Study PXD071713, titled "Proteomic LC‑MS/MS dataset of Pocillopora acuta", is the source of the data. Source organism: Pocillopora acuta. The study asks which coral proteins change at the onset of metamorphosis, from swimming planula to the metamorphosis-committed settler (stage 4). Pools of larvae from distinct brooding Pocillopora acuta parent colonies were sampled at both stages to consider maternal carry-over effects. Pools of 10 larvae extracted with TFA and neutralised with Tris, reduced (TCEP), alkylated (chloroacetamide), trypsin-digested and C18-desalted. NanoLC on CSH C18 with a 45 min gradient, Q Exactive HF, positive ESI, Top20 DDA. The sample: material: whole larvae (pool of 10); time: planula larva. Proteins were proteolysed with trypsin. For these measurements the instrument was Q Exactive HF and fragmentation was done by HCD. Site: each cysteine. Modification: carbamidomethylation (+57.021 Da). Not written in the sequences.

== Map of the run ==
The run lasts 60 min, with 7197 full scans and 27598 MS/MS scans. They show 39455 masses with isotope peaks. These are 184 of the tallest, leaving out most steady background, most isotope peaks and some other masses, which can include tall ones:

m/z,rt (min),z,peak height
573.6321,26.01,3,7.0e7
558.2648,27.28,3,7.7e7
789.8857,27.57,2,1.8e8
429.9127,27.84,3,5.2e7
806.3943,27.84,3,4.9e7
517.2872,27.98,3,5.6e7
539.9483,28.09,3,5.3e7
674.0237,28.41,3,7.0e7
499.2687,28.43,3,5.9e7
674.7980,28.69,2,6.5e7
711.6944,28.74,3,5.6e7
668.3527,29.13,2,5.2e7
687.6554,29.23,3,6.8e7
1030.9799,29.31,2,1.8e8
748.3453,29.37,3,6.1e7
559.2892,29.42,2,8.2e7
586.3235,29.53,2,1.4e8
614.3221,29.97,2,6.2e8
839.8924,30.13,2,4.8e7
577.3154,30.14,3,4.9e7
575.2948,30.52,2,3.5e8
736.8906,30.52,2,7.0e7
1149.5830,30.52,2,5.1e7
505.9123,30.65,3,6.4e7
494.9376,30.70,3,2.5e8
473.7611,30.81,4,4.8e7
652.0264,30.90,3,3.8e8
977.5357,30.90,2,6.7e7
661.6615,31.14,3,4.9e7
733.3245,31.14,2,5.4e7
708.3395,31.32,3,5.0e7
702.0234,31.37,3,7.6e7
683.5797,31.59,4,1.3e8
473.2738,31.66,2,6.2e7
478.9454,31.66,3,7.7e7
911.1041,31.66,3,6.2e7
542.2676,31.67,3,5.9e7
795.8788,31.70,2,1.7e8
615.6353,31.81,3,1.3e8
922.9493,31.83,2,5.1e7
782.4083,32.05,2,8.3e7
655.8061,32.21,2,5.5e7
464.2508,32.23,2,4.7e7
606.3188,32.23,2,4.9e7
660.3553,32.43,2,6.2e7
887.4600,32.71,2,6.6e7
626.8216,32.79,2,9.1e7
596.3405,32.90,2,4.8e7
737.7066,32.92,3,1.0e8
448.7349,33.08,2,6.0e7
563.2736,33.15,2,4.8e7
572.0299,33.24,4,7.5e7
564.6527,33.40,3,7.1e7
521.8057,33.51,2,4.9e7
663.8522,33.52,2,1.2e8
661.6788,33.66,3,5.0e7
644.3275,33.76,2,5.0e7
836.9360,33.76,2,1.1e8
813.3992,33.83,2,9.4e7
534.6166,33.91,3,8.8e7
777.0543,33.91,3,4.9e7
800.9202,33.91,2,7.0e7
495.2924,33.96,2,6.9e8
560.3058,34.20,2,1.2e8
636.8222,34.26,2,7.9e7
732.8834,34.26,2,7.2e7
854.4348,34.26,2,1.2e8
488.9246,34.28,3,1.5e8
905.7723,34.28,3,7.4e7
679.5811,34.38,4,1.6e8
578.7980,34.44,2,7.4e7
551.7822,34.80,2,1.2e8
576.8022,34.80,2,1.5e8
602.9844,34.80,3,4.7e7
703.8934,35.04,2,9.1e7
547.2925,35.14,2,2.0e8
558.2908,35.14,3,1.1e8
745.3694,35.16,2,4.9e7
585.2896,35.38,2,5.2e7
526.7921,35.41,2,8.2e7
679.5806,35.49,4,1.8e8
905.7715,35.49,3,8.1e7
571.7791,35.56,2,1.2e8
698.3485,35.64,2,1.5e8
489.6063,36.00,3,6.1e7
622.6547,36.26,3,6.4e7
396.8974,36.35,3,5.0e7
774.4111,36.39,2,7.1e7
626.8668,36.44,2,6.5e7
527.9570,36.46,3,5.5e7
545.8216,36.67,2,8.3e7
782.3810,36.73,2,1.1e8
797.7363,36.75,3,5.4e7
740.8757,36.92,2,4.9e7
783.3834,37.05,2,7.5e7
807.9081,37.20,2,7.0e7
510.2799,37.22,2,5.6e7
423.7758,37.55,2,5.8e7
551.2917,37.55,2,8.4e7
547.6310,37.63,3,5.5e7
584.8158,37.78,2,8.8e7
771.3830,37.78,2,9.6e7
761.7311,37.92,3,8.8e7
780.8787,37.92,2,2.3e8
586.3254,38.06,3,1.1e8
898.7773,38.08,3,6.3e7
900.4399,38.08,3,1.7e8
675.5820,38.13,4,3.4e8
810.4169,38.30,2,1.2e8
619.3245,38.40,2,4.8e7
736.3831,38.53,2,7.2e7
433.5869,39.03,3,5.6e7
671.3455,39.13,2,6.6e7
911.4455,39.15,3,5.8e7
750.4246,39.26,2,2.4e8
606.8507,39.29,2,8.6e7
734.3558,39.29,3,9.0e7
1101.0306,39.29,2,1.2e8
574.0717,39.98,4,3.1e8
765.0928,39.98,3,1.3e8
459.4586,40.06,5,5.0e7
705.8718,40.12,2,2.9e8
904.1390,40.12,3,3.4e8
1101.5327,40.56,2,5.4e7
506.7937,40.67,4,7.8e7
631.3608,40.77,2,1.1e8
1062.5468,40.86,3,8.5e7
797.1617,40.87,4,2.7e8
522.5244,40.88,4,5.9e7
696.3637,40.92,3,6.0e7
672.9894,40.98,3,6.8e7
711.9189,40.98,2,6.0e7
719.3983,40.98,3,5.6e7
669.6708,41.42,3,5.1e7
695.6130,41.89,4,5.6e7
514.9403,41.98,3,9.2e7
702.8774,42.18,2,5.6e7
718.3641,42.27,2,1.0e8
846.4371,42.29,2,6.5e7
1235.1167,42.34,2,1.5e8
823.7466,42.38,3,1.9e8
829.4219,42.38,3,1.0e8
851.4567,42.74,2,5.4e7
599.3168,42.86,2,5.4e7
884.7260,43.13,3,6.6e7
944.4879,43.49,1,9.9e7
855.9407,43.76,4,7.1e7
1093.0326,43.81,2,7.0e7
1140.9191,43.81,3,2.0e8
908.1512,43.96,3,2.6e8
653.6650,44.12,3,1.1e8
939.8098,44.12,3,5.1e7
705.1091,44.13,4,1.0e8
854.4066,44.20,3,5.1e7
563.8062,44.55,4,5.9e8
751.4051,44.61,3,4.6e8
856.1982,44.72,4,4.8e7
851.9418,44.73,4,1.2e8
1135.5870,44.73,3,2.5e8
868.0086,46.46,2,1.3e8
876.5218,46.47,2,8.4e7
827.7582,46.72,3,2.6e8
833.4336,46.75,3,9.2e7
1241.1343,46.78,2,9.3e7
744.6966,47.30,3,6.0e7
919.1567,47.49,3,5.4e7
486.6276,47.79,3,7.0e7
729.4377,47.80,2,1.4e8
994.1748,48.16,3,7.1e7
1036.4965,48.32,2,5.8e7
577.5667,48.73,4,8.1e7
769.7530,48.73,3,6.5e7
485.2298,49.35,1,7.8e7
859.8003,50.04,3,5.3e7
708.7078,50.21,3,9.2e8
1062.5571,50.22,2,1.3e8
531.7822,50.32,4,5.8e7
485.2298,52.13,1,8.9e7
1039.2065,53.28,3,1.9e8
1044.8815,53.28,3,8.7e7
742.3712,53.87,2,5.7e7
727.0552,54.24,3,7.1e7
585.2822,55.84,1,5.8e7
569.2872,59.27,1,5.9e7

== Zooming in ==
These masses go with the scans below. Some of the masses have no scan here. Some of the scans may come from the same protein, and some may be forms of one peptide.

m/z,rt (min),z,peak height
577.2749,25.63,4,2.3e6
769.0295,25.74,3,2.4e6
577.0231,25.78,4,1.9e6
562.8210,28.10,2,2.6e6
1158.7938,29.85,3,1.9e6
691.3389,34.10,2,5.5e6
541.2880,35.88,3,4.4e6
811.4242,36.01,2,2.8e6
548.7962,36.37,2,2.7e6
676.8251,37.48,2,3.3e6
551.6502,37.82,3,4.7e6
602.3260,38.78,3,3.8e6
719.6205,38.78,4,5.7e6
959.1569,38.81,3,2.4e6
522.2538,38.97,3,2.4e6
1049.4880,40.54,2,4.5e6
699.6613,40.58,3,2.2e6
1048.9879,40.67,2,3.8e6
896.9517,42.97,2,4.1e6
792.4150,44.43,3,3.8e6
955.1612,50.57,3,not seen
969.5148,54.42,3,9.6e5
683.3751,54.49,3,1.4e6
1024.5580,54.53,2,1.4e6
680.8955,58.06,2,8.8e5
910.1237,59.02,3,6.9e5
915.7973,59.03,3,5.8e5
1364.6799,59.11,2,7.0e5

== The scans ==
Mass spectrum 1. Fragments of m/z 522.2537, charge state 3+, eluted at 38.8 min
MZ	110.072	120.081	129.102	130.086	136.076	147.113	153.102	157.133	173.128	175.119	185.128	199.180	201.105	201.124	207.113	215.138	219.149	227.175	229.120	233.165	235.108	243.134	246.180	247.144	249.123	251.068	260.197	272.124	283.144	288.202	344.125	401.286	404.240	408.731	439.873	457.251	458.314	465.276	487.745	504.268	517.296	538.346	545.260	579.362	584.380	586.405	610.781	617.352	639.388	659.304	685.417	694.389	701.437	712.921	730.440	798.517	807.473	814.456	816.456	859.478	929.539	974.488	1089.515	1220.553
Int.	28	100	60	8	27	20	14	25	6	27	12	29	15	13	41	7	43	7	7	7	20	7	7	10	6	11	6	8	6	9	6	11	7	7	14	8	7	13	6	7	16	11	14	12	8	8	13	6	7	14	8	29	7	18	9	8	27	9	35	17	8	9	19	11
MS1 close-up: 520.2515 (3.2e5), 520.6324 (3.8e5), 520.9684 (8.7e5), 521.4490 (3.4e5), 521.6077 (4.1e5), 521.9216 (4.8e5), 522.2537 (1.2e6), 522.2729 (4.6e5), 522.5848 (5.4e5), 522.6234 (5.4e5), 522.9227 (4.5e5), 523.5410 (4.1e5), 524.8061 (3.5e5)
Annotation: 175.119 y1; 288.202 y2; 401.286 y3; 538.346 y4; 685.417 y5; 814.456 y6; 974.488 y7; 487.745 y7++; 1089.515 y8; 545.260 y8++; 1220.553 y9; 610.781 y9++; 659.304 y10++; 439.873 y10+++; 247.144 b2; 219.149 a2; 344.125 int PMD; 110.072 imm H; 120.081 imm F
Top hit: VFPMDCEFHLLR as its M+1 isotope (high, 99%)

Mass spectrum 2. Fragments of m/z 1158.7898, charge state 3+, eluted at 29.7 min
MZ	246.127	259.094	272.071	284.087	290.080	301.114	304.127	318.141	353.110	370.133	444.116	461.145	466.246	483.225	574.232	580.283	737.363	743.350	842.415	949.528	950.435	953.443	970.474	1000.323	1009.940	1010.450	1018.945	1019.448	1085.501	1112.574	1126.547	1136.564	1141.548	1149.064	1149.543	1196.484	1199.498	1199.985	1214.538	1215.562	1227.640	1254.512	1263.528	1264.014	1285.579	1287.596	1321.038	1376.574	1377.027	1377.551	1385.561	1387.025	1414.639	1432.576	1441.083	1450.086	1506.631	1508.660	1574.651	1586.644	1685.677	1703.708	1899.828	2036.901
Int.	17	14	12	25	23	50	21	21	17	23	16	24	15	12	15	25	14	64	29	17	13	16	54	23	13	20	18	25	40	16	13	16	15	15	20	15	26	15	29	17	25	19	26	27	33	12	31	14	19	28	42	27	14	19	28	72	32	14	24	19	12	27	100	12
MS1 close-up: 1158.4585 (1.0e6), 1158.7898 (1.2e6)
Annotation: 466.246 y4; 580.283 y5; 743.350 y6; 842.415 y7; 970.474 y8; 1085.501 y9; 1214.538 y10; 1285.579 y11; 1414.639 y12; 1574.651 y13; 1703.708 y14; 1899.828 y16; 2036.901 y17; 1018.945 y17++; 1263.528 y21++; 1321.038 y22++; 1385.561 y23++; 1450.086 y24++; 1506.631 y25++; 1586.644 y26++; 301.114 b3; 461.145 b4; 574.232 b5; 953.443 y8-NH3; 1685.677 y14-H2O; 1009.940 y17-H2O++; 1254.512 y21-H2O++; 1376.574 y23-H2O++; 1377.027 y23-NH3++; 1441.083 y24-H2O++; 284.087 b3-NH3; 444.116 b4-NH3; 259.094 int EE; 272.071 int EC-H2O; 290.080 int EC; 1010.450 y17-H2O++ isotope; 1019.448 y17++ isotope
Top hit: GNECIEEDECAEHPVECEAEDQVYNSFGR as its M+2 isotope (high, 99%)

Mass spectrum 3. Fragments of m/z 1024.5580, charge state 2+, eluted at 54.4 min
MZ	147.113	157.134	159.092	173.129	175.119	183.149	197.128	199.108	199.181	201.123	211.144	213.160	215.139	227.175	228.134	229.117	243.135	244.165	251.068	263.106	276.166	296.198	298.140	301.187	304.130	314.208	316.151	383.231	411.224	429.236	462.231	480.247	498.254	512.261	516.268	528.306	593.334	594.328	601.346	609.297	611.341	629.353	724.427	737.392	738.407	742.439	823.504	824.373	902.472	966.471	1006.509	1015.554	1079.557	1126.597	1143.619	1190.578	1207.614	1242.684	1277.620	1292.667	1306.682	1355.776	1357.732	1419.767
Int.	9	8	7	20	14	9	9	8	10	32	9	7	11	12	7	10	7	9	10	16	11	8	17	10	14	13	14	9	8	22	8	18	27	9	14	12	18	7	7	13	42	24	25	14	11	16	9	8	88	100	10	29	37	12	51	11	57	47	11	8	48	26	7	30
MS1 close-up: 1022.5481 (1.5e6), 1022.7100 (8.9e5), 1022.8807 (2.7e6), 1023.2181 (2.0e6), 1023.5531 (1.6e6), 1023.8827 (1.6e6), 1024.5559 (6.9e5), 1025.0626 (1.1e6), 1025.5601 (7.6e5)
Annotation: 175.119 y1; 276.166 y2; 462.231 y4; 609.297 y5; 966.471 y8; 1079.557 y9; 1207.614 y10; 1306.682 y11; 1419.767 y12; 201.123 b2; 314.208 b3; 429.236 b4; 516.268 b5; 629.353 b6; 742.439 b7; 902.472 y8-CH4SO; 1143.619 y10-CH4SO; 1190.578 y10-NH3; 1242.684 y11-CH4SO; 1355.776 y12-CH4SO; 296.198 b3-H2O; 411.224 b4-H2O; 498.254 b5-H2O; 611.341 b6-H2O; 724.427 b7-H2O; 173.129 a2; 1015.554 precursor-H2O++; 183.149 int IP-CO; 199.181 int LL-CO; 211.144 int IP; 213.160 int VI; 227.175 int LL; 228.134 int VQ; 229.117 int ID; 298.140 int IDS-H2O; 316.151 int IDS
Top hit: TVIDSLLVQIPLM[+15.9949]FGETR (high, 99%)

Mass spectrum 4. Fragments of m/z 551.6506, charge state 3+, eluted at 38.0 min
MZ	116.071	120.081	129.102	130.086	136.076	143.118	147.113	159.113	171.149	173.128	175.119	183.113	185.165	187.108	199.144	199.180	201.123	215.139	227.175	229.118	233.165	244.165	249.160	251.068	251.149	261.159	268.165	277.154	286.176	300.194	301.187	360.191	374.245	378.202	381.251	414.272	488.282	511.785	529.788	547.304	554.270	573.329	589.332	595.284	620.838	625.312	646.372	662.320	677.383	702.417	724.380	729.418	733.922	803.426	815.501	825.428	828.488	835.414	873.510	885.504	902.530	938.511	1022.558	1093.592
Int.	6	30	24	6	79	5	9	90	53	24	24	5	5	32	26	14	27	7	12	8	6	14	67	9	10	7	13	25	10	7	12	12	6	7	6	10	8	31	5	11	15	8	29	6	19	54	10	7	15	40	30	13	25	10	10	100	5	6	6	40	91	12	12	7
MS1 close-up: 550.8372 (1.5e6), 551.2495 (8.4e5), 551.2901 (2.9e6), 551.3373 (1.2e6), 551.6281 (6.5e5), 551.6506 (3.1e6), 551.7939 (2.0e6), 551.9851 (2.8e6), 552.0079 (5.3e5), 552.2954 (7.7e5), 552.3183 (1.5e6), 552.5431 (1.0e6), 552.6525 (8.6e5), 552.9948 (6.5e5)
Annotation: 147.113 y1; 244.165 y2; 301.187 y3; 414.272 y4; 729.418 y7; 828.488 y8; 885.504 y9; 1022.558 y10; 511.785 y10++; 1093.592 y11; 547.304 y11++; 620.838 y12++; 677.383 y13++; 733.922 y14++; 187.108 b2; 300.194 b3; 129.102 y1-H2O; 130.086 y1-NH3; 159.113 a2; 268.165 int LGP; 374.245 int LLF; 120.081 imm F
Top hit: SVLLFAHGVSVELGPK (high, 99%)
Likely also present: VVSILTLAER, 2+, precursor 550.84. Ions: 175.119 y1; 199.144 b2; 286.176 b3; 488.282 y4; 589.332 y5; 702.417 y6; 815.501 y7; 902.530 y8

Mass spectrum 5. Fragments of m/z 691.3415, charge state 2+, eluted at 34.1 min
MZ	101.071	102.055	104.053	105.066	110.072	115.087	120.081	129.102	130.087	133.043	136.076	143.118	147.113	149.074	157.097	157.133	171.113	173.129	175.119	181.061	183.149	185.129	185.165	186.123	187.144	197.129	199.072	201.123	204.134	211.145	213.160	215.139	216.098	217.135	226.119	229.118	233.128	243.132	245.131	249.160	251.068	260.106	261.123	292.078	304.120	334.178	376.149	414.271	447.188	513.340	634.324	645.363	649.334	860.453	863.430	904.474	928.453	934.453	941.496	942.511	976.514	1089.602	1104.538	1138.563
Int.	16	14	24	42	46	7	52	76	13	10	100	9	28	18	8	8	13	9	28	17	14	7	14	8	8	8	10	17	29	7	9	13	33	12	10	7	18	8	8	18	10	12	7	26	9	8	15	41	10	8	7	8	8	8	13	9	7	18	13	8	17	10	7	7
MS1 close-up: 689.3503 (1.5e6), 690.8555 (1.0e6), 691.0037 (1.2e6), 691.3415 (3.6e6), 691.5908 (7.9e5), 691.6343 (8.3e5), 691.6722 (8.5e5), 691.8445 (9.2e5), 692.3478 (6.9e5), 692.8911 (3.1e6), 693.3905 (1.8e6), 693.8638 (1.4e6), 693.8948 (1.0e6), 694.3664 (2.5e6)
Annotation: 147.113 y1; 649.334 y6; 863.430 y8; 976.514 y9; 1089.602 y10; 292.078 b2; 129.102 y1-H2O; 130.087 y1-NH3; 104.053 imm M; 133.043 imm C(cam)
Top hit: MCILDVCATAVK as its M+1 isotope (fairly high, 85%)

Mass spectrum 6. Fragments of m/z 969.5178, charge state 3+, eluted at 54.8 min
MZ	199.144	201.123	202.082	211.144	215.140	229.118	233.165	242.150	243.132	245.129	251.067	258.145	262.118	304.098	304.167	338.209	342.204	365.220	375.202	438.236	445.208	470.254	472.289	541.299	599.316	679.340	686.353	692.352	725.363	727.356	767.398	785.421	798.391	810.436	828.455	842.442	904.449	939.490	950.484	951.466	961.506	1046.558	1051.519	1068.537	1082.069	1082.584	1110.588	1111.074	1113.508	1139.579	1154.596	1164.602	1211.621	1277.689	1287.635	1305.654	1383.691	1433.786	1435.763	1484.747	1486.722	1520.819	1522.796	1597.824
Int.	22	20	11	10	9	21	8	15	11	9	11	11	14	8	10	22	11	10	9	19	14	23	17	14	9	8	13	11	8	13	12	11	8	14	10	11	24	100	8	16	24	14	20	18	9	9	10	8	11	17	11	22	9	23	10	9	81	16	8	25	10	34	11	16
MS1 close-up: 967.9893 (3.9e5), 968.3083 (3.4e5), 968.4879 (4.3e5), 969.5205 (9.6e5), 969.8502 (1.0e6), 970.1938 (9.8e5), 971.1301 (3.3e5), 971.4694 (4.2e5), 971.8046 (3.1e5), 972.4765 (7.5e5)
Annotation: 472.289 y4; 785.421 y7; 842.442 y8; 939.490 y9; 1068.537 y10; 1139.579 y11; 1383.691 y13; 692.352 y13++; 1484.747 y14; 1597.824 y15; 229.118 b2; 342.204 b3; 541.299 b5; 828.455 b8; 767.398 y7-H2O; 1051.519 y10-NH3; 810.436 b8-H2O; 201.123 a2; 211.144 int IP; 215.140 int IT; 242.150 int LQ; 245.129 int PF; 445.208 int PFAE
Top hit: DLLQASSIPLATVITPFAEPGPSEPSLR (high, 99%)

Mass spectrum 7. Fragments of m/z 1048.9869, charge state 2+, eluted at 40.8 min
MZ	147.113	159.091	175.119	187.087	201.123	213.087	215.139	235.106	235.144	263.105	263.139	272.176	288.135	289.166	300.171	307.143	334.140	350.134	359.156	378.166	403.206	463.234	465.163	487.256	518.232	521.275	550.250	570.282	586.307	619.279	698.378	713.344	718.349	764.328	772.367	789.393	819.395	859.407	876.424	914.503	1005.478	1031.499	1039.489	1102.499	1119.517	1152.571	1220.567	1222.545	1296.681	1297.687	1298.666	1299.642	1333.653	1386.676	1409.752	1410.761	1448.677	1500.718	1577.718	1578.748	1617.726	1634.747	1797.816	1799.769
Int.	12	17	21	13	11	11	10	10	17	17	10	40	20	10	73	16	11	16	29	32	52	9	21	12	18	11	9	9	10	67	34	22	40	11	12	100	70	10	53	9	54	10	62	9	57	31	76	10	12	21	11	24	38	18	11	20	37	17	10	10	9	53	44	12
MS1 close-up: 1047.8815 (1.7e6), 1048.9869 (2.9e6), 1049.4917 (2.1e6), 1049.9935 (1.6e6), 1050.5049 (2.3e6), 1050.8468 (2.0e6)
Annotation: 147.113 y1; 307.143 y2; 521.275 y4; 789.393 y7; 876.424 y8; 1039.489 y9; 1152.571 y10; 1299.642 y11; 1386.676 y12; 1500.718 y13; 263.139 b2; 378.166 b3; 1220.567 b10; 403.206 y3-NH3; 772.367 y7-NH3; 235.144 a2; 334.140 int DFA
Top hit: VYDFANSFIYSPGNTLCK as its M+1 isotope (fairly high, 90%); or VYDFAN[+0.9840]SFIYSPGNTLCK (very low, 10%)

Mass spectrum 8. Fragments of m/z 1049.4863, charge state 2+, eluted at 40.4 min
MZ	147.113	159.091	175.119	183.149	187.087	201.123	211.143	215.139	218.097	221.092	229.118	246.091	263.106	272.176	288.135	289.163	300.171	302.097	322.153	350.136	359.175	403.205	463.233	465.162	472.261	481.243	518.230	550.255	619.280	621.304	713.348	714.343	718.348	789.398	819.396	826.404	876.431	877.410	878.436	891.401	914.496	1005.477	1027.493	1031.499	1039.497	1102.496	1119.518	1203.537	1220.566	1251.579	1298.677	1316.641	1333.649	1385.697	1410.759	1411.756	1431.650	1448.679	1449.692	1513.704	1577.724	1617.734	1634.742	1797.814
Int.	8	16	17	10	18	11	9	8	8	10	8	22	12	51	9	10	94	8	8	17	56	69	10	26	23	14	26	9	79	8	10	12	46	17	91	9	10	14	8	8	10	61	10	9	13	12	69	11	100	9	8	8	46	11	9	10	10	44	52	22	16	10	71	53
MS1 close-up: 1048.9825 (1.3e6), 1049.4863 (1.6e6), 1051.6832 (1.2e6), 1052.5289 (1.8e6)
Annotation: 147.113 y1; 789.398 y7; 876.431 y8; 1039.497 y9; 403.205 y3-NH3; 1203.537 b10-H2O
Top hit: VYDFAN[+0.9840]SFIYSPGNTLCK as its M+1 isotope (very low, 35%)

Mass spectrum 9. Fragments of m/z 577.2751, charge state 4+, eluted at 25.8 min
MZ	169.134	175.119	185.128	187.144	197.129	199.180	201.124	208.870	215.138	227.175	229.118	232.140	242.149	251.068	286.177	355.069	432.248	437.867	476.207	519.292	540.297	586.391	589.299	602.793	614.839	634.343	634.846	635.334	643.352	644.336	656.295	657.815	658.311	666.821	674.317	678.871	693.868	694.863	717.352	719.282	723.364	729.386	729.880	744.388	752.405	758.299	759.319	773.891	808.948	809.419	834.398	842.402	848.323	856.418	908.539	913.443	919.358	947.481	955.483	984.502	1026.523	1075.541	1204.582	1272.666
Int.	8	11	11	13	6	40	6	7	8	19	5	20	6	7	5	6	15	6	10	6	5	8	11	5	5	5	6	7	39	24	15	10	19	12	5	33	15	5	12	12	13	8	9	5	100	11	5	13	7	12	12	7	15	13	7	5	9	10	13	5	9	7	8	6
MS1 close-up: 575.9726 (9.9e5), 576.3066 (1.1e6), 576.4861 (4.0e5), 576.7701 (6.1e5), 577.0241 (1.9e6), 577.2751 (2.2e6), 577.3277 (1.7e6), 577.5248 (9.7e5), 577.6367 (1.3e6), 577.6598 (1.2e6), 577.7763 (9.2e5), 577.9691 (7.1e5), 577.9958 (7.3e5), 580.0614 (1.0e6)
Annotation: no assignments
Top hit: unidentified

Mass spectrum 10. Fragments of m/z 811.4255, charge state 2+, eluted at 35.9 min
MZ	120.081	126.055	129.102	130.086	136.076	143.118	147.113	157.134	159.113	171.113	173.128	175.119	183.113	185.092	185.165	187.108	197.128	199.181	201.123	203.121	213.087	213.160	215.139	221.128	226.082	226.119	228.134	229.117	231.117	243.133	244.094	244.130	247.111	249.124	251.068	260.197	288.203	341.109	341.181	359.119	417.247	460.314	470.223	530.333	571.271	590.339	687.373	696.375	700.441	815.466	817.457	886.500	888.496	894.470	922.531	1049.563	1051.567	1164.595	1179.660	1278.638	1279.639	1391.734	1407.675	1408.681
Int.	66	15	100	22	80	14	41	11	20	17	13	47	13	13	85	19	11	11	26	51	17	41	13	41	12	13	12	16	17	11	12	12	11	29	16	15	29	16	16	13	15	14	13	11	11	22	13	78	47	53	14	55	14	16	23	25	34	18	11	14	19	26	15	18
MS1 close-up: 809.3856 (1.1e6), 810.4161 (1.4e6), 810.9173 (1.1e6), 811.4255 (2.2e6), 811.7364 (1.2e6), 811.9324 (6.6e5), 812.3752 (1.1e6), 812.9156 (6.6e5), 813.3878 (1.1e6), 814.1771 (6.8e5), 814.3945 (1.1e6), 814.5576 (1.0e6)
Annotation: 147.113 y1; 260.197 y2; 460.314 y4; 922.531 y8; 1051.567 y9; 1179.660 y10; 590.339 y10++; 1391.734 y12; 696.375 y12++; 231.117 b2; 129.102 y1-H2O; 130.086 y1-NH3; 687.373 y12-H2O++; 203.121 a2; 341.181 int PDK; 470.223 int PDKE; 571.271 int PDKET; 120.081 imm F
Top hit: MVPDKETFVDSLLK (high, 99%)

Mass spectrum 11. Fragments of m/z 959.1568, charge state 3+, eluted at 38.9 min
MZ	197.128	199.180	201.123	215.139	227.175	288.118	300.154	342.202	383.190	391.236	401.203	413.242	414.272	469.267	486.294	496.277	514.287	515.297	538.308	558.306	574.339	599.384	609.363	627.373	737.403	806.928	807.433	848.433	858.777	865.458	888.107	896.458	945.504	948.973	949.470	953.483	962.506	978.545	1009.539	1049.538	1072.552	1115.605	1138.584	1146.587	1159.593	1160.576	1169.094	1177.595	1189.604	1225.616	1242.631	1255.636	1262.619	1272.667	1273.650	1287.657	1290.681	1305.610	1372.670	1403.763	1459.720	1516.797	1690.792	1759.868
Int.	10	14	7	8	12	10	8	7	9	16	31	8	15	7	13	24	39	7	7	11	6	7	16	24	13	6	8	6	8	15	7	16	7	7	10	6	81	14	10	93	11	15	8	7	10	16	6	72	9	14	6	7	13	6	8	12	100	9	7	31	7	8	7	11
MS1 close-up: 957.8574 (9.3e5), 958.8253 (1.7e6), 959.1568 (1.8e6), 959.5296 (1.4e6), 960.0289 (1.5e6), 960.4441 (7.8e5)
Annotation: 391.236 y3; 538.308 y4; 737.403 y6; 865.458 y7; 978.545 y8; 1115.605 y9; 558.306 y9++; 806.928 y14++; 1072.552 y18++; 1189.604 y20++; 1287.657 y22++; 1262.619 b12; 1759.868 b17; 948.973 b18++; 1169.094 b22++; 1242.631 b23++; 848.433 y7-NH3; 1160.576 b22-NH3++; 807.433 y14++ isotope; 949.470 b18++ isotope
Top hit: VGGSPVSFPYRDPTEAVHIQAQFPFK as its M+1 isotope (fairly high, 90%)

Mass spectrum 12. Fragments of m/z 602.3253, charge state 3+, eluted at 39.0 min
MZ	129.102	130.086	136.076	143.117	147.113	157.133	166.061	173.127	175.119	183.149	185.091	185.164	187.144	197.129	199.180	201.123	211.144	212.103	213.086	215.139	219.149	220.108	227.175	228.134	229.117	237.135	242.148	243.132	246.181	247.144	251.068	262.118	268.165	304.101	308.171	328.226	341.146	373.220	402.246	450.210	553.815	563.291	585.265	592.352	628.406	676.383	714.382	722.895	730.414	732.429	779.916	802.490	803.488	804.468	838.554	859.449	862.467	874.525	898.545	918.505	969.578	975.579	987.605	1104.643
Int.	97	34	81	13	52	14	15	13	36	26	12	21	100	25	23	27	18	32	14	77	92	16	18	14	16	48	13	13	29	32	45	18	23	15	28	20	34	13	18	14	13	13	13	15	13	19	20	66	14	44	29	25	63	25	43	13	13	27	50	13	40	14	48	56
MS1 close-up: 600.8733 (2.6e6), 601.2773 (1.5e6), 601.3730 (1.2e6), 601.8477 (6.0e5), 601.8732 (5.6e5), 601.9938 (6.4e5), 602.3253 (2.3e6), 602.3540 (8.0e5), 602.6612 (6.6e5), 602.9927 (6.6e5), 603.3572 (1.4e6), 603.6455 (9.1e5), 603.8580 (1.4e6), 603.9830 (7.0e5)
Annotation: 147.113 y1; 246.181 y2; 732.429 y6; 1104.643 y9; 722.895 y12++; 779.916 y13++; 247.144 b2; 129.102 y1-H2O; 130.086 y1-NH3; 714.382 y12-NH3++; 219.149 a2; 341.146 int PNE; 373.220 int PFK; 585.265 int PNEPF
Top hit: VFNPNEPFKPLFEVK (fairly high, 90%)

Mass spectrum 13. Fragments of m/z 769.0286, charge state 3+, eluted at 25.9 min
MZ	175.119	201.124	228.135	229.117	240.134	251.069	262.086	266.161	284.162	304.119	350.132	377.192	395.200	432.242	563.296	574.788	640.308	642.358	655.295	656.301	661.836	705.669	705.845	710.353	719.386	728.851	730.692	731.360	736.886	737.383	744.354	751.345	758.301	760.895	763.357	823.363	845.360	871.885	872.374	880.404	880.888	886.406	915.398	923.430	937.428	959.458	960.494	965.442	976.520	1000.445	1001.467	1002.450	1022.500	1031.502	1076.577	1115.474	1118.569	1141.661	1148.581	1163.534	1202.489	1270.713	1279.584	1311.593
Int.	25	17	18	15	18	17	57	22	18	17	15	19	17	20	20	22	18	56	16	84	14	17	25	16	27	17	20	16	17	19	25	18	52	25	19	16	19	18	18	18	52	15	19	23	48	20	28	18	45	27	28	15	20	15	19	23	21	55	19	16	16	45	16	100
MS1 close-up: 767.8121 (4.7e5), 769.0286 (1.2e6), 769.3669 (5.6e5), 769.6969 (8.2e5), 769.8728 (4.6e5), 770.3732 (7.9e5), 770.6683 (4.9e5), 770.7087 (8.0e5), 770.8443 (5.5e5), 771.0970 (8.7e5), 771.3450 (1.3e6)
Annotation: 758.301 y6; 886.406 y7; 1000.445 y8; 1115.474 y9; 1311.593 y11; 656.301 y11++; 705.845 y12++; 880.404 y15++; 965.442 y17++; 262.086 b2; 871.885 y15-NH3++; 350.132 int EYG
Top hit: TCLGLEYGVPVDNKPGCHCK as its M+1 isotope (fairly high, 90%)

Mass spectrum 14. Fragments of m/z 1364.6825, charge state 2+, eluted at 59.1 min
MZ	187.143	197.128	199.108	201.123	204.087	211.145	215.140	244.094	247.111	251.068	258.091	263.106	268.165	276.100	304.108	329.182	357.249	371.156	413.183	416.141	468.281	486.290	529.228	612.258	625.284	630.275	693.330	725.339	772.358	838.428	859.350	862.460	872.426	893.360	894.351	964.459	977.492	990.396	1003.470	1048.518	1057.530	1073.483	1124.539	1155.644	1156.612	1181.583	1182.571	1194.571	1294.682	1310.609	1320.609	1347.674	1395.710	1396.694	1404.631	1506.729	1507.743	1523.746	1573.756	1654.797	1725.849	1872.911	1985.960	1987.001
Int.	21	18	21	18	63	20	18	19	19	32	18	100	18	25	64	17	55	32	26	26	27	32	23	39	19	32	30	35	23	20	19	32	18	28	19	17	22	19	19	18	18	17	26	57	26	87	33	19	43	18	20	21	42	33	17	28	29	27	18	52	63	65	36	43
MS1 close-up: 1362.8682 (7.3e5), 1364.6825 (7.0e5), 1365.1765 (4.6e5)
Annotation: 357.249 y3; 486.290 y4; 862.460 y7; 977.492 y8; 1181.583 y10; 1294.682 y11; 1395.710 y12; 1523.746 y13; 1654.797 y14; 1725.849 y15; 1872.911 y16; 215.140 b2; 329.182 b3; 630.275 b6; 468.281 y4-H2O; 1506.729 y13-NH3; 197.128 b2-H2O; 612.258 b6-H2O; 725.339 b7-H2O; 838.428 b8-H2O; 1057.530 b10-NH3; 187.143 a2; 211.145 int PL; 416.141 int NGED; 1507.743 y13-NH3 isotope
Top hit: TINGEDILFAMQTLGFDNYVEPLK (high, 99%)

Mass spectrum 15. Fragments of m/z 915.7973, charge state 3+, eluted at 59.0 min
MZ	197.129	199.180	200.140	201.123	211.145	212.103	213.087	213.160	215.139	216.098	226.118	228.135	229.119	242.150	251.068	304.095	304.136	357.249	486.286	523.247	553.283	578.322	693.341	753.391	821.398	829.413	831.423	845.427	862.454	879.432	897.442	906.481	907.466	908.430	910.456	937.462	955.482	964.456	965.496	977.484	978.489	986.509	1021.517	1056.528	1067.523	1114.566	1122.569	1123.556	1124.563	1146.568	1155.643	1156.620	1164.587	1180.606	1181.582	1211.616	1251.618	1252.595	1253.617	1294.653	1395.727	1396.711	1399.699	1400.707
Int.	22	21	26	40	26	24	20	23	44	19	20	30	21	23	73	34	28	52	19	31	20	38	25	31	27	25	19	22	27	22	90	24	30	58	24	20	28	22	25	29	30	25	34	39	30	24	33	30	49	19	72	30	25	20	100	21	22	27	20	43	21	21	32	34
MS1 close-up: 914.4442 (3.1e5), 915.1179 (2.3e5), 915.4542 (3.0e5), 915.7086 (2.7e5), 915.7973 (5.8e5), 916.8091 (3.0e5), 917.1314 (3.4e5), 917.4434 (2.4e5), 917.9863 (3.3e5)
Annotation: 357.249 y3; 486.286 y4; 862.454 y7; 977.484 y8; 1124.563 y9; 1181.582 y10; 1294.653 y11; 1395.727 y12; 215.139 b2; 845.427 y7-NH3; 753.391 y13-H2O++; 197.129 b2-H2O; 1056.528 b10-H2O; 978.489 y8 isotope
Top hit: TINGEDILFAM[+15.9949]QTLGFDNYVEPLK as its M+1 isotope (medium, 75%); or TIN[+0.9840]GEDILFAM[+15.9949]QTLGFDNYVEPLK (very low, 10%)

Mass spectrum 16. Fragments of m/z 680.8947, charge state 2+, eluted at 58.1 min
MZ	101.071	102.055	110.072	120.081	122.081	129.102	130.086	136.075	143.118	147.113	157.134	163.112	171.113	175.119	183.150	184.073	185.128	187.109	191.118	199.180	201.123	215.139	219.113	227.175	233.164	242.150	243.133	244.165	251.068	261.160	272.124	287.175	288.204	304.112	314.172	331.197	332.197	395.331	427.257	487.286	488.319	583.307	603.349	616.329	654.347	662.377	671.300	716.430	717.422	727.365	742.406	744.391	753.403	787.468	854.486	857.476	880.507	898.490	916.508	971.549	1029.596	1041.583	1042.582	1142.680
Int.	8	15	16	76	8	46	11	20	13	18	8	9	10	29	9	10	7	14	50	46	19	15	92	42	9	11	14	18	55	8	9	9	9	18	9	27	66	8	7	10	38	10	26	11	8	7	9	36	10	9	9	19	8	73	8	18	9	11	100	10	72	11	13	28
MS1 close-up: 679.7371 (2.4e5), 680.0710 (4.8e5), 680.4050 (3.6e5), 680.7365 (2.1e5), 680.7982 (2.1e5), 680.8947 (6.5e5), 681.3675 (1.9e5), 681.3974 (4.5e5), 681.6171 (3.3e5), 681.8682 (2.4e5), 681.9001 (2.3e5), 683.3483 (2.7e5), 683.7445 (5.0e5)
Annotation: 175.119 y1; 288.204 y2; 488.319 y4; 603.349 y5; 716.430 y6; 787.468 y7; 916.508 y8; 1029.596 y9; 1142.680 y10; 219.113 b2; 332.197 b3; 191.118 a2; 157.134 int AI-CO; 185.128 int AI; 199.180 int LL-CO; 201.123 int SI; 215.139 int LE-CO; 227.175 int LL; 233.164 int FL-CO; 243.133 int LE; 261.160 int FL; 314.172 int LEA; 427.257 int LLEA; 102.055 imm E; 120.081 imm F
Top hit: AFLLEAIDSILR (high, 99%)

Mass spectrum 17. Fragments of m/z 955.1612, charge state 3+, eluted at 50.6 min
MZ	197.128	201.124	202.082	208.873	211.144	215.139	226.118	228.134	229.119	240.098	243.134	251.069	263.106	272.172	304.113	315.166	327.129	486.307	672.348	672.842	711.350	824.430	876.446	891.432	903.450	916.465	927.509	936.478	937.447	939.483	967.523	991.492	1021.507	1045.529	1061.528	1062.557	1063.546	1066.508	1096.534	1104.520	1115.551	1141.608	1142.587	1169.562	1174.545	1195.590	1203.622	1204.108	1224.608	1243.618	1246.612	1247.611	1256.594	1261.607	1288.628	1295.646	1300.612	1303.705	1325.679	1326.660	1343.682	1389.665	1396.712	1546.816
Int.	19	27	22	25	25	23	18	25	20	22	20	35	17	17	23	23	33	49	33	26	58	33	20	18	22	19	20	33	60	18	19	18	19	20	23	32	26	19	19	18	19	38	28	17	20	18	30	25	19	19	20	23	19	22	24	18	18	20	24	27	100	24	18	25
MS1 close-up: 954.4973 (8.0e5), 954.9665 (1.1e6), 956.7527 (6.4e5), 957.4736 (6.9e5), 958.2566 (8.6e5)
Annotation: 1246.612 y12; 1343.682 y13; 672.348 y13++; 1045.529 y19++; 1224.608 y23++; 202.082 b2; 315.166 b3; 903.450 b9; 201.124 y4-NH3++; 1325.679 y13-H2O; 1326.660 y13-NH3; 1247.611 y12 isotope
Top hit: SNLVGMGIMPLEYLPGQNAESLELTGK as its M+2 isotope (low, 60%)

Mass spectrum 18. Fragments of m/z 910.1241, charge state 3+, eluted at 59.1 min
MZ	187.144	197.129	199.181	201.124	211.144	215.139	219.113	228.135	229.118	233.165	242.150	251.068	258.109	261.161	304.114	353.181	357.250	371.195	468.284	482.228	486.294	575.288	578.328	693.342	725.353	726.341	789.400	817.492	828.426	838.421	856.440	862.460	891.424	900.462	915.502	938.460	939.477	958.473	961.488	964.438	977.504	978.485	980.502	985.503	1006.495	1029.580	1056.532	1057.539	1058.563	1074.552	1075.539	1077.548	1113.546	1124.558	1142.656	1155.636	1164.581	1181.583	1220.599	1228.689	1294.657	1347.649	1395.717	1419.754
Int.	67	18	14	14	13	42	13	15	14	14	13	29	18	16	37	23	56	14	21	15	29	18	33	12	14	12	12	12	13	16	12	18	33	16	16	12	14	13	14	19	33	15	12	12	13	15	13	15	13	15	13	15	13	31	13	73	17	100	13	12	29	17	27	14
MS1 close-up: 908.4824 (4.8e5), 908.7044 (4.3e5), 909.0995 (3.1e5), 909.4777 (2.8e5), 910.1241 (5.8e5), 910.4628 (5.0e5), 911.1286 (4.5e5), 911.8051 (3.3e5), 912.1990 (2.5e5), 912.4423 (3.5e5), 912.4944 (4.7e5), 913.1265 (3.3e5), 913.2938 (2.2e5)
Same neutral mass as scan 14, in a different charge state and at about the same time. The peaks in common include scan 14's b2, y3, y4, y7, y8, y10, y11 and y12.
Annotation: 357.250 y3; 486.294 y4; 862.460 y7; 977.504 y8; 1124.558 y9; 1181.583 y10; 1294.657 y11; 1395.717 y12; 215.139 b2; 856.440 b8; 1074.552 b10; 468.284 y4-H2O; 197.129 b2-H2O; 725.353 b7-H2O; 726.341 b7-NH3; 838.421 b8-H2O; 985.503 b9-H2O; 1056.532 b10-H2O; 1057.539 b10-NH3; 187.144 a2; 201.124 int DI-CO; 211.144 int PL; 219.113 int FA; 228.135 int IN; 229.118 int DI; 233.165 int LF-CO; 261.161 int LF
Top hit: TINGEDILFAMQTLGFDNYVEPLK (fairly high, 90%)

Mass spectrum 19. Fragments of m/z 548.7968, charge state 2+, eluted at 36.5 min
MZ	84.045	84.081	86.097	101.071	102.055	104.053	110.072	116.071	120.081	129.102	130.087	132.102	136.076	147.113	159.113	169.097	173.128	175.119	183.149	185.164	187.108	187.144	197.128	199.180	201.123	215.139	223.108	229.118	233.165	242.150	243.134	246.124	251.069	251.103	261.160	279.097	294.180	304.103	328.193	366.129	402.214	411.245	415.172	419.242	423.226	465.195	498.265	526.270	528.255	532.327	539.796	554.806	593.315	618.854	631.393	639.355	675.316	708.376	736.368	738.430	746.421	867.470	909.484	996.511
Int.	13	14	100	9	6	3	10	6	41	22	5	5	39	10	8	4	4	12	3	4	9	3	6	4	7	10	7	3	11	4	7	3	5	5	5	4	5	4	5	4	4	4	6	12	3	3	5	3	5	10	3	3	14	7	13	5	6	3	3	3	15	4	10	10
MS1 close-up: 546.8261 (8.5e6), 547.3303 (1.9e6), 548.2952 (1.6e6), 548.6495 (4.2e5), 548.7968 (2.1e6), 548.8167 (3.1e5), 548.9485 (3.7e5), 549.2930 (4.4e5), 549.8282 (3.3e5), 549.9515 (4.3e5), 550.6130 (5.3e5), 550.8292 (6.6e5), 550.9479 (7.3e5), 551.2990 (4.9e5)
Annotation: 175.119 y1; 419.242 y3; 532.327 y4; 631.393 y5; 746.421 y6; 909.484 y7; 996.511 y8; 187.108 b2; 465.195 b4; 402.214 y3-NH3; 169.097 b2-H2O; 159.113 a2; 223.108 int SY-CO; 251.103 int SY; 279.097 int YD; 366.129 int SYD; 86.097 imm L/I; 120.081 imm F; 136.076 imm Y
Top hit: VSYDVLPFR as its M+1 isotope (fairly high, 90%)
Likely also present: FLEAM[+15.9949]GLEVLDHVR, 3+, precursor 548.95. Ions: 261.160 b2; 411.245 y3; 526.270 y4; 639.355 y5; 738.430 y6; 867.470 y7

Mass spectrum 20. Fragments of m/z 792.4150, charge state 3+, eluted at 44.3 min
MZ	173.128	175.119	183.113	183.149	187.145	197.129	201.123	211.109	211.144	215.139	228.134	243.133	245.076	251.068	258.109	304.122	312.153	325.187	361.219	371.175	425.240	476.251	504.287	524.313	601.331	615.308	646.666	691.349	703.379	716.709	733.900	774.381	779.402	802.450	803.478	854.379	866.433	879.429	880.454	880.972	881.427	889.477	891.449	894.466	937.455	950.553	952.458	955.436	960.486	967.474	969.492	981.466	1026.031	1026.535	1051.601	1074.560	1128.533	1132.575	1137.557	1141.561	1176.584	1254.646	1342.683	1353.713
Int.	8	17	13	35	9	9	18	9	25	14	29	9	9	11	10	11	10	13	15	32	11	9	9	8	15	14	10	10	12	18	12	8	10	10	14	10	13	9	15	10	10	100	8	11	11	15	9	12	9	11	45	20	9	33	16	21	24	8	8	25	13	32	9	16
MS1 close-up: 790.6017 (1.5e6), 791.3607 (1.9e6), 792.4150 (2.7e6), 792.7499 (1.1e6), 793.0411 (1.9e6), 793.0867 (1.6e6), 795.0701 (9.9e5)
Annotation: 175.119 y1; 361.219 y3; 476.251 y4; 703.379 y6; 802.450 y7; 889.477 y8; 1026.535 y9; 1141.561 y10; 1254.646 y11; 1353.713 y12; 733.900 y13++; 969.492 y17++; 1026.031 y18++; 1074.560 y19++; 716.709 y19+++; 228.134 b2; 325.187 b3; 880.972 y16-NH3++; 960.486 y17-H2O++; 211.109 b2-NH3; 891.449 b8-H2O; 183.149 int PL-CO; 197.129 int PV; 211.144 int PL; 312.153 int PVD; 371.175 int PLC; 425.240 int PVDL
Top hit: INPLCPVDLVIDHSVQVDVSR (high, 99%)

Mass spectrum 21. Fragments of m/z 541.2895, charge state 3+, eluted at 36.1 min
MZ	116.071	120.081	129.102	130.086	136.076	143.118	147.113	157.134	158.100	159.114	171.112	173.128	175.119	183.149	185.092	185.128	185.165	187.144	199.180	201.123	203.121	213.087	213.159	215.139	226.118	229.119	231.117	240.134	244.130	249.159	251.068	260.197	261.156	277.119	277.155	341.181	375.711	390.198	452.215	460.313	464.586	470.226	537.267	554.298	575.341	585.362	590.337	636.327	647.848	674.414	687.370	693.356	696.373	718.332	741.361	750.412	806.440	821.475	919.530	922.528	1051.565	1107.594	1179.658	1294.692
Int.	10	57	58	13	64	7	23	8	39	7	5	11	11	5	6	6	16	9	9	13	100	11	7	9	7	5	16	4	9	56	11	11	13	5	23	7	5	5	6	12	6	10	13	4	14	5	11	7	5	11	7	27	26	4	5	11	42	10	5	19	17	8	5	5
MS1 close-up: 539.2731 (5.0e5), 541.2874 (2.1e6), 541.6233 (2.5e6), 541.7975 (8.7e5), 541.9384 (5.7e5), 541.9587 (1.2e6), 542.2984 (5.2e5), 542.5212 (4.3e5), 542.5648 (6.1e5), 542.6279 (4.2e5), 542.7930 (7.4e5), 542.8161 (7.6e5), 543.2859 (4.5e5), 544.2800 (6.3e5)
The same neutral mass as scan 10, at another charge and at about the same time. The peaks in common include scan 10's y1, y2, y4, y8, y9, y10, y10++ and y12++.
Annotation: 147.113 y1; 260.197 y2; 187.144 y3++; 460.313 y4; 575.341 y5; 674.414 y6; 821.475 y7; 922.528 y8; 1051.565 y9; 1179.658 y10; 590.337 y10++; 1294.692 y11; 647.848 y11++; 696.373 y12++; 464.586 y12+++; 231.117 b2; 129.102 y1-H2O; 130.086 y1-NH3; 687.370 y12-H2O++; 203.121 a2; 341.181 int PDK; 470.226 int PDKE; 120.081 imm F
Top hit: MVPDKETFVDSLLK (high, 99%)

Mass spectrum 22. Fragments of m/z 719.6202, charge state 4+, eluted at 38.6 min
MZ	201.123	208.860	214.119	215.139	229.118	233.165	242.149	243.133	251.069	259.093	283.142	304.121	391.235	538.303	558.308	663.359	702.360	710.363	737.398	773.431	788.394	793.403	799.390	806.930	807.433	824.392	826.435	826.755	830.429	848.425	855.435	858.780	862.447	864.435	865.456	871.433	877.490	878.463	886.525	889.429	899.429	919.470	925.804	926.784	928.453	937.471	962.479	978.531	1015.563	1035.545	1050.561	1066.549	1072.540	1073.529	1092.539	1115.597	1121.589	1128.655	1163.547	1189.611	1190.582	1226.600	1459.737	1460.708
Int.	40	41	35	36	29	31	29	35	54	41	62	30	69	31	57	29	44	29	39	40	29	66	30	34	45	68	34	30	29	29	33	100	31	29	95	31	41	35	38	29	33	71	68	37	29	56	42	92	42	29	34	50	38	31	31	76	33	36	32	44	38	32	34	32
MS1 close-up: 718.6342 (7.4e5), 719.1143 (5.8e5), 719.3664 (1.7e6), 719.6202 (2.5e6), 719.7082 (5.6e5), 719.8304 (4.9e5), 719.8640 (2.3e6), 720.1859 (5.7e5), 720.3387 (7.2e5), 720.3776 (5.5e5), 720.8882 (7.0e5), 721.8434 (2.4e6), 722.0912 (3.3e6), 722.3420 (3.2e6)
Annotation: 391.235 y3; 538.303 y4; 737.398 y6; 865.456 y7; 978.531 y8; 1115.597 y9; 558.308 y9++; 806.930 y14++; 864.435 y15++; 1072.540 y18++; 1189.611 y20++; 793.403 y20+++; 826.435 y21+++; 858.780 y22+++; 925.804 y25+++; 214.119 b3; 1460.708 b14; 848.425 y7-NH3; 855.435 y15-H2O++; 283.142 b4-H2O; 871.433 b17-H2O++; 242.149 int IQ; 807.433 y14++ isotope
Top hit: VGGSPVSFPYRDPTEAVHIQAQFPFK as its M+1 isotope (high, 99%)

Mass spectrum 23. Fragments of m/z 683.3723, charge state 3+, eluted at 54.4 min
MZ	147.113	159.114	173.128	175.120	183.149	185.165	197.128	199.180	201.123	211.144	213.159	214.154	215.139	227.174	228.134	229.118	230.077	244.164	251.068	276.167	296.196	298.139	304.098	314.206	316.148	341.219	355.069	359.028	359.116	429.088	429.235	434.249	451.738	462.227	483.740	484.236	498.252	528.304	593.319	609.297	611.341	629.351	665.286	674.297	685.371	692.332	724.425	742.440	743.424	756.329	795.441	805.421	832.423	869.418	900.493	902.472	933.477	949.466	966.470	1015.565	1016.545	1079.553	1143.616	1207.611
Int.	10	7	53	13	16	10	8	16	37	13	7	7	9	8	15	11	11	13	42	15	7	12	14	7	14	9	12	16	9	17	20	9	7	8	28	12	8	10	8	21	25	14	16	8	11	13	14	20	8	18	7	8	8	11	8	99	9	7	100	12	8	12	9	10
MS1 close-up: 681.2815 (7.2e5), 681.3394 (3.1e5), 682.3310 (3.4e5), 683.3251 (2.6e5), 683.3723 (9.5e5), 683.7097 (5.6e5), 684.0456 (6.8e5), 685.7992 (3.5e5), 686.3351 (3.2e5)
The same neutral mass as scan 3, in a different charge state and at about the same time. Shared peaks include scan 3's b7, y1, y2, y4, y5, y8, y9 and y10.
Annotation: 175.120 y1; 276.167 y2; 462.227 y4; 609.297 y5; 756.329 y6; 869.418 y7; 966.470 y8; 483.740 y8++; 1079.553 y9; 1207.611 y10; 201.123 b2; 314.206 b3; 429.235 b4; 629.351 b6; 742.440 b7; 692.332 y6-CH4SO; 805.421 y7-CH4SO; 902.472 y8-CH4SO; 451.738 y8-CH4SO++; 1143.616 y10-CH4SO; 296.196 b3-H2O; 498.252 b5-H2O; 611.341 b6-H2O; 724.425 b7-H2O; 173.128 a2; 183.149 int IP-CO; 185.165 int VI-CO; 199.180 int LL-CO; 211.144 int IP; 213.159 int VI; 227.174 int LL; 228.134 int VQ; 229.118 int ID; 298.139 int IDS-H2O; 316.148 int IDS; 341.219 int LVQ
Top hit: TVIDSLLVQIPLM[+15.9949]FGETR (high, 99%)

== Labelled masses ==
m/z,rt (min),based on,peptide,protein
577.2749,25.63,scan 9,no label,-
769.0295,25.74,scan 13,TCLGLEYGVPVDNKPGCHCK as its M+1 isotope,VWFD domain-containing protein (A0A3M6TZU2)
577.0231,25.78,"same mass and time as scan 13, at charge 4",TCLGLEYGVPVDNKPGCHCK as its M+1 isotope,VWFD domain-containing protein (A0A3M6TZU2)
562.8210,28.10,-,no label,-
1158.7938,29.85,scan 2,GNECIEEDECAEHPVECEAEDQVYNSFGR as its M+2 isotope,VWFD domain-containing protein (A0A3M6TZU2)
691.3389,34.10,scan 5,MCILDVCATAVK as its M+1 isotope,VWFD domain-containing protein (A0A3M6TZU2)
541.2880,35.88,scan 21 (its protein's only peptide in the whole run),MVPDKETFVDSLLK,Eukaryotic translation initiation factor 3 subunit A (A0AAU9XQ59) (rests on one peptide)
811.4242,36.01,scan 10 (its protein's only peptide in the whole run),MVPDKETFVDSLLK,Eukaryotic translation initiation factor 3 subunit A (A0AAU9XQ59) (rests on one peptide)
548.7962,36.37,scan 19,VSYDVLPFR as its M+1 isotope,-
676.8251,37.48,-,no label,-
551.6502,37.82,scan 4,SVLLFAHGVSVELGPK,VWFD domain-containing protein (A0A3M6TZU2)
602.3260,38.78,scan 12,VFNPNEPFKPLFEVK,VWFD domain-containing protein (A0A3M6TZU2)
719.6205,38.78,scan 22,VGGSPVSFPYRDPTEAVHIQAQFPFK as its M+1 isotope,VWFD domain-containing protein (A0A3M6TZU2)
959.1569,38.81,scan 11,VGGSPVSFPYRDPTEAVHIQAQFPFK as its M+1 isotope,VWFD domain-containing protein (A0A3M6TZU2)
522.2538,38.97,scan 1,VFPMDCEFHLLR as its M+1 isotope,VWFD domain-containing protein (A0A3M6TZU2)
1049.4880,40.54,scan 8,VYDFAN[+0.9840]SFIYSPGNTLCK as its M+1 isotope (only a guess),"VWFD domain-containing protein (A0A3M6TZU2), if the peptide is right"
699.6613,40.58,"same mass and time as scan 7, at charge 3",VYDFANSFIYSPGNTLCK as its M+1 isotope,VWFD domain-containing protein (A0A3M6TZU2)
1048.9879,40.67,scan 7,VYDFANSFIYSPGNTLCK as its M+1 isotope,VWFD domain-containing protein (A0A3M6TZU2)
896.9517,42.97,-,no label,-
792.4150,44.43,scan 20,INPLCPVDLVIDHSVQVDVSR,Cytoplasmic aconitate hydratase (A0AAU9XCZ7)
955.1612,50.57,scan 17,SNLVGMGIMPLEYLPGQNAESLELTGK as its M+2 isotope (uncertain),"Cytoplasmic aconitate hydratase (A0AAU9XCZ7), if the peptide is right"
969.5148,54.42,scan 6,DLLQASSIPLATVITPFAEPGPSEPSLR,VWFA domain-containing protein (A0A3M6UNX9)
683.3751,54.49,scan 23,TVIDSLLVQIPLM[+15.9949]FGETR,VWFA domain-containing protein (A0A3M6UNX9)
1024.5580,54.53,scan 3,TVIDSLLVQIPLM[+15.9949]FGETR,VWFA domain-containing protein (A0A3M6UNX9)
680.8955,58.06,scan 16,AFLLEAIDSILR,VWFD domain-containing protein (A0A3M6TZU2)
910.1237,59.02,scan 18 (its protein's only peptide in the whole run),TINGEDILFAMQTLGFDNYVEPLK,Nuclear transcription factor Y subunit beta (A0A3M6UEH8) (rests on one peptide)
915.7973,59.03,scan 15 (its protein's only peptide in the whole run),TINGEDILFAM[+15.9949]QTLGFDNYVEPLK as its M+1 isotope (uncertain),Nuclear transcription factor Y subunit beta (A0A3M6UEH8) (rests on one peptide)
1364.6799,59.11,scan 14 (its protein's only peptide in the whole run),TINGEDILFAMQTLGFDNYVEPLK,Nuclear transcription factor Y subunit beta (A0A3M6UEH8) (rests on one peptide)

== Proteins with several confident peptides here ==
- Scans 1, 2, 4, 5, 7, 11, 12, 13, 16 and 22: 9 peptides of VWFD domain-containing protein (pdam_00007705, A0A3M6TZU2, Pocillopora damicornis). These scans cover residues 84-95, 282-297, 306-331, 395-412, 456-467, 616-627, 928-976 and 1151-1165 of its 1404 residues. Scan 8 may belong here too.
- Scans 3, 6 and 23: 2 peptides of VWFA domain-containing protein (pdam_00022873, A0A3M6UNX9, Pocillopora damicornis). These scans cover residues 523-550 and 733-750 of its 1233 residues.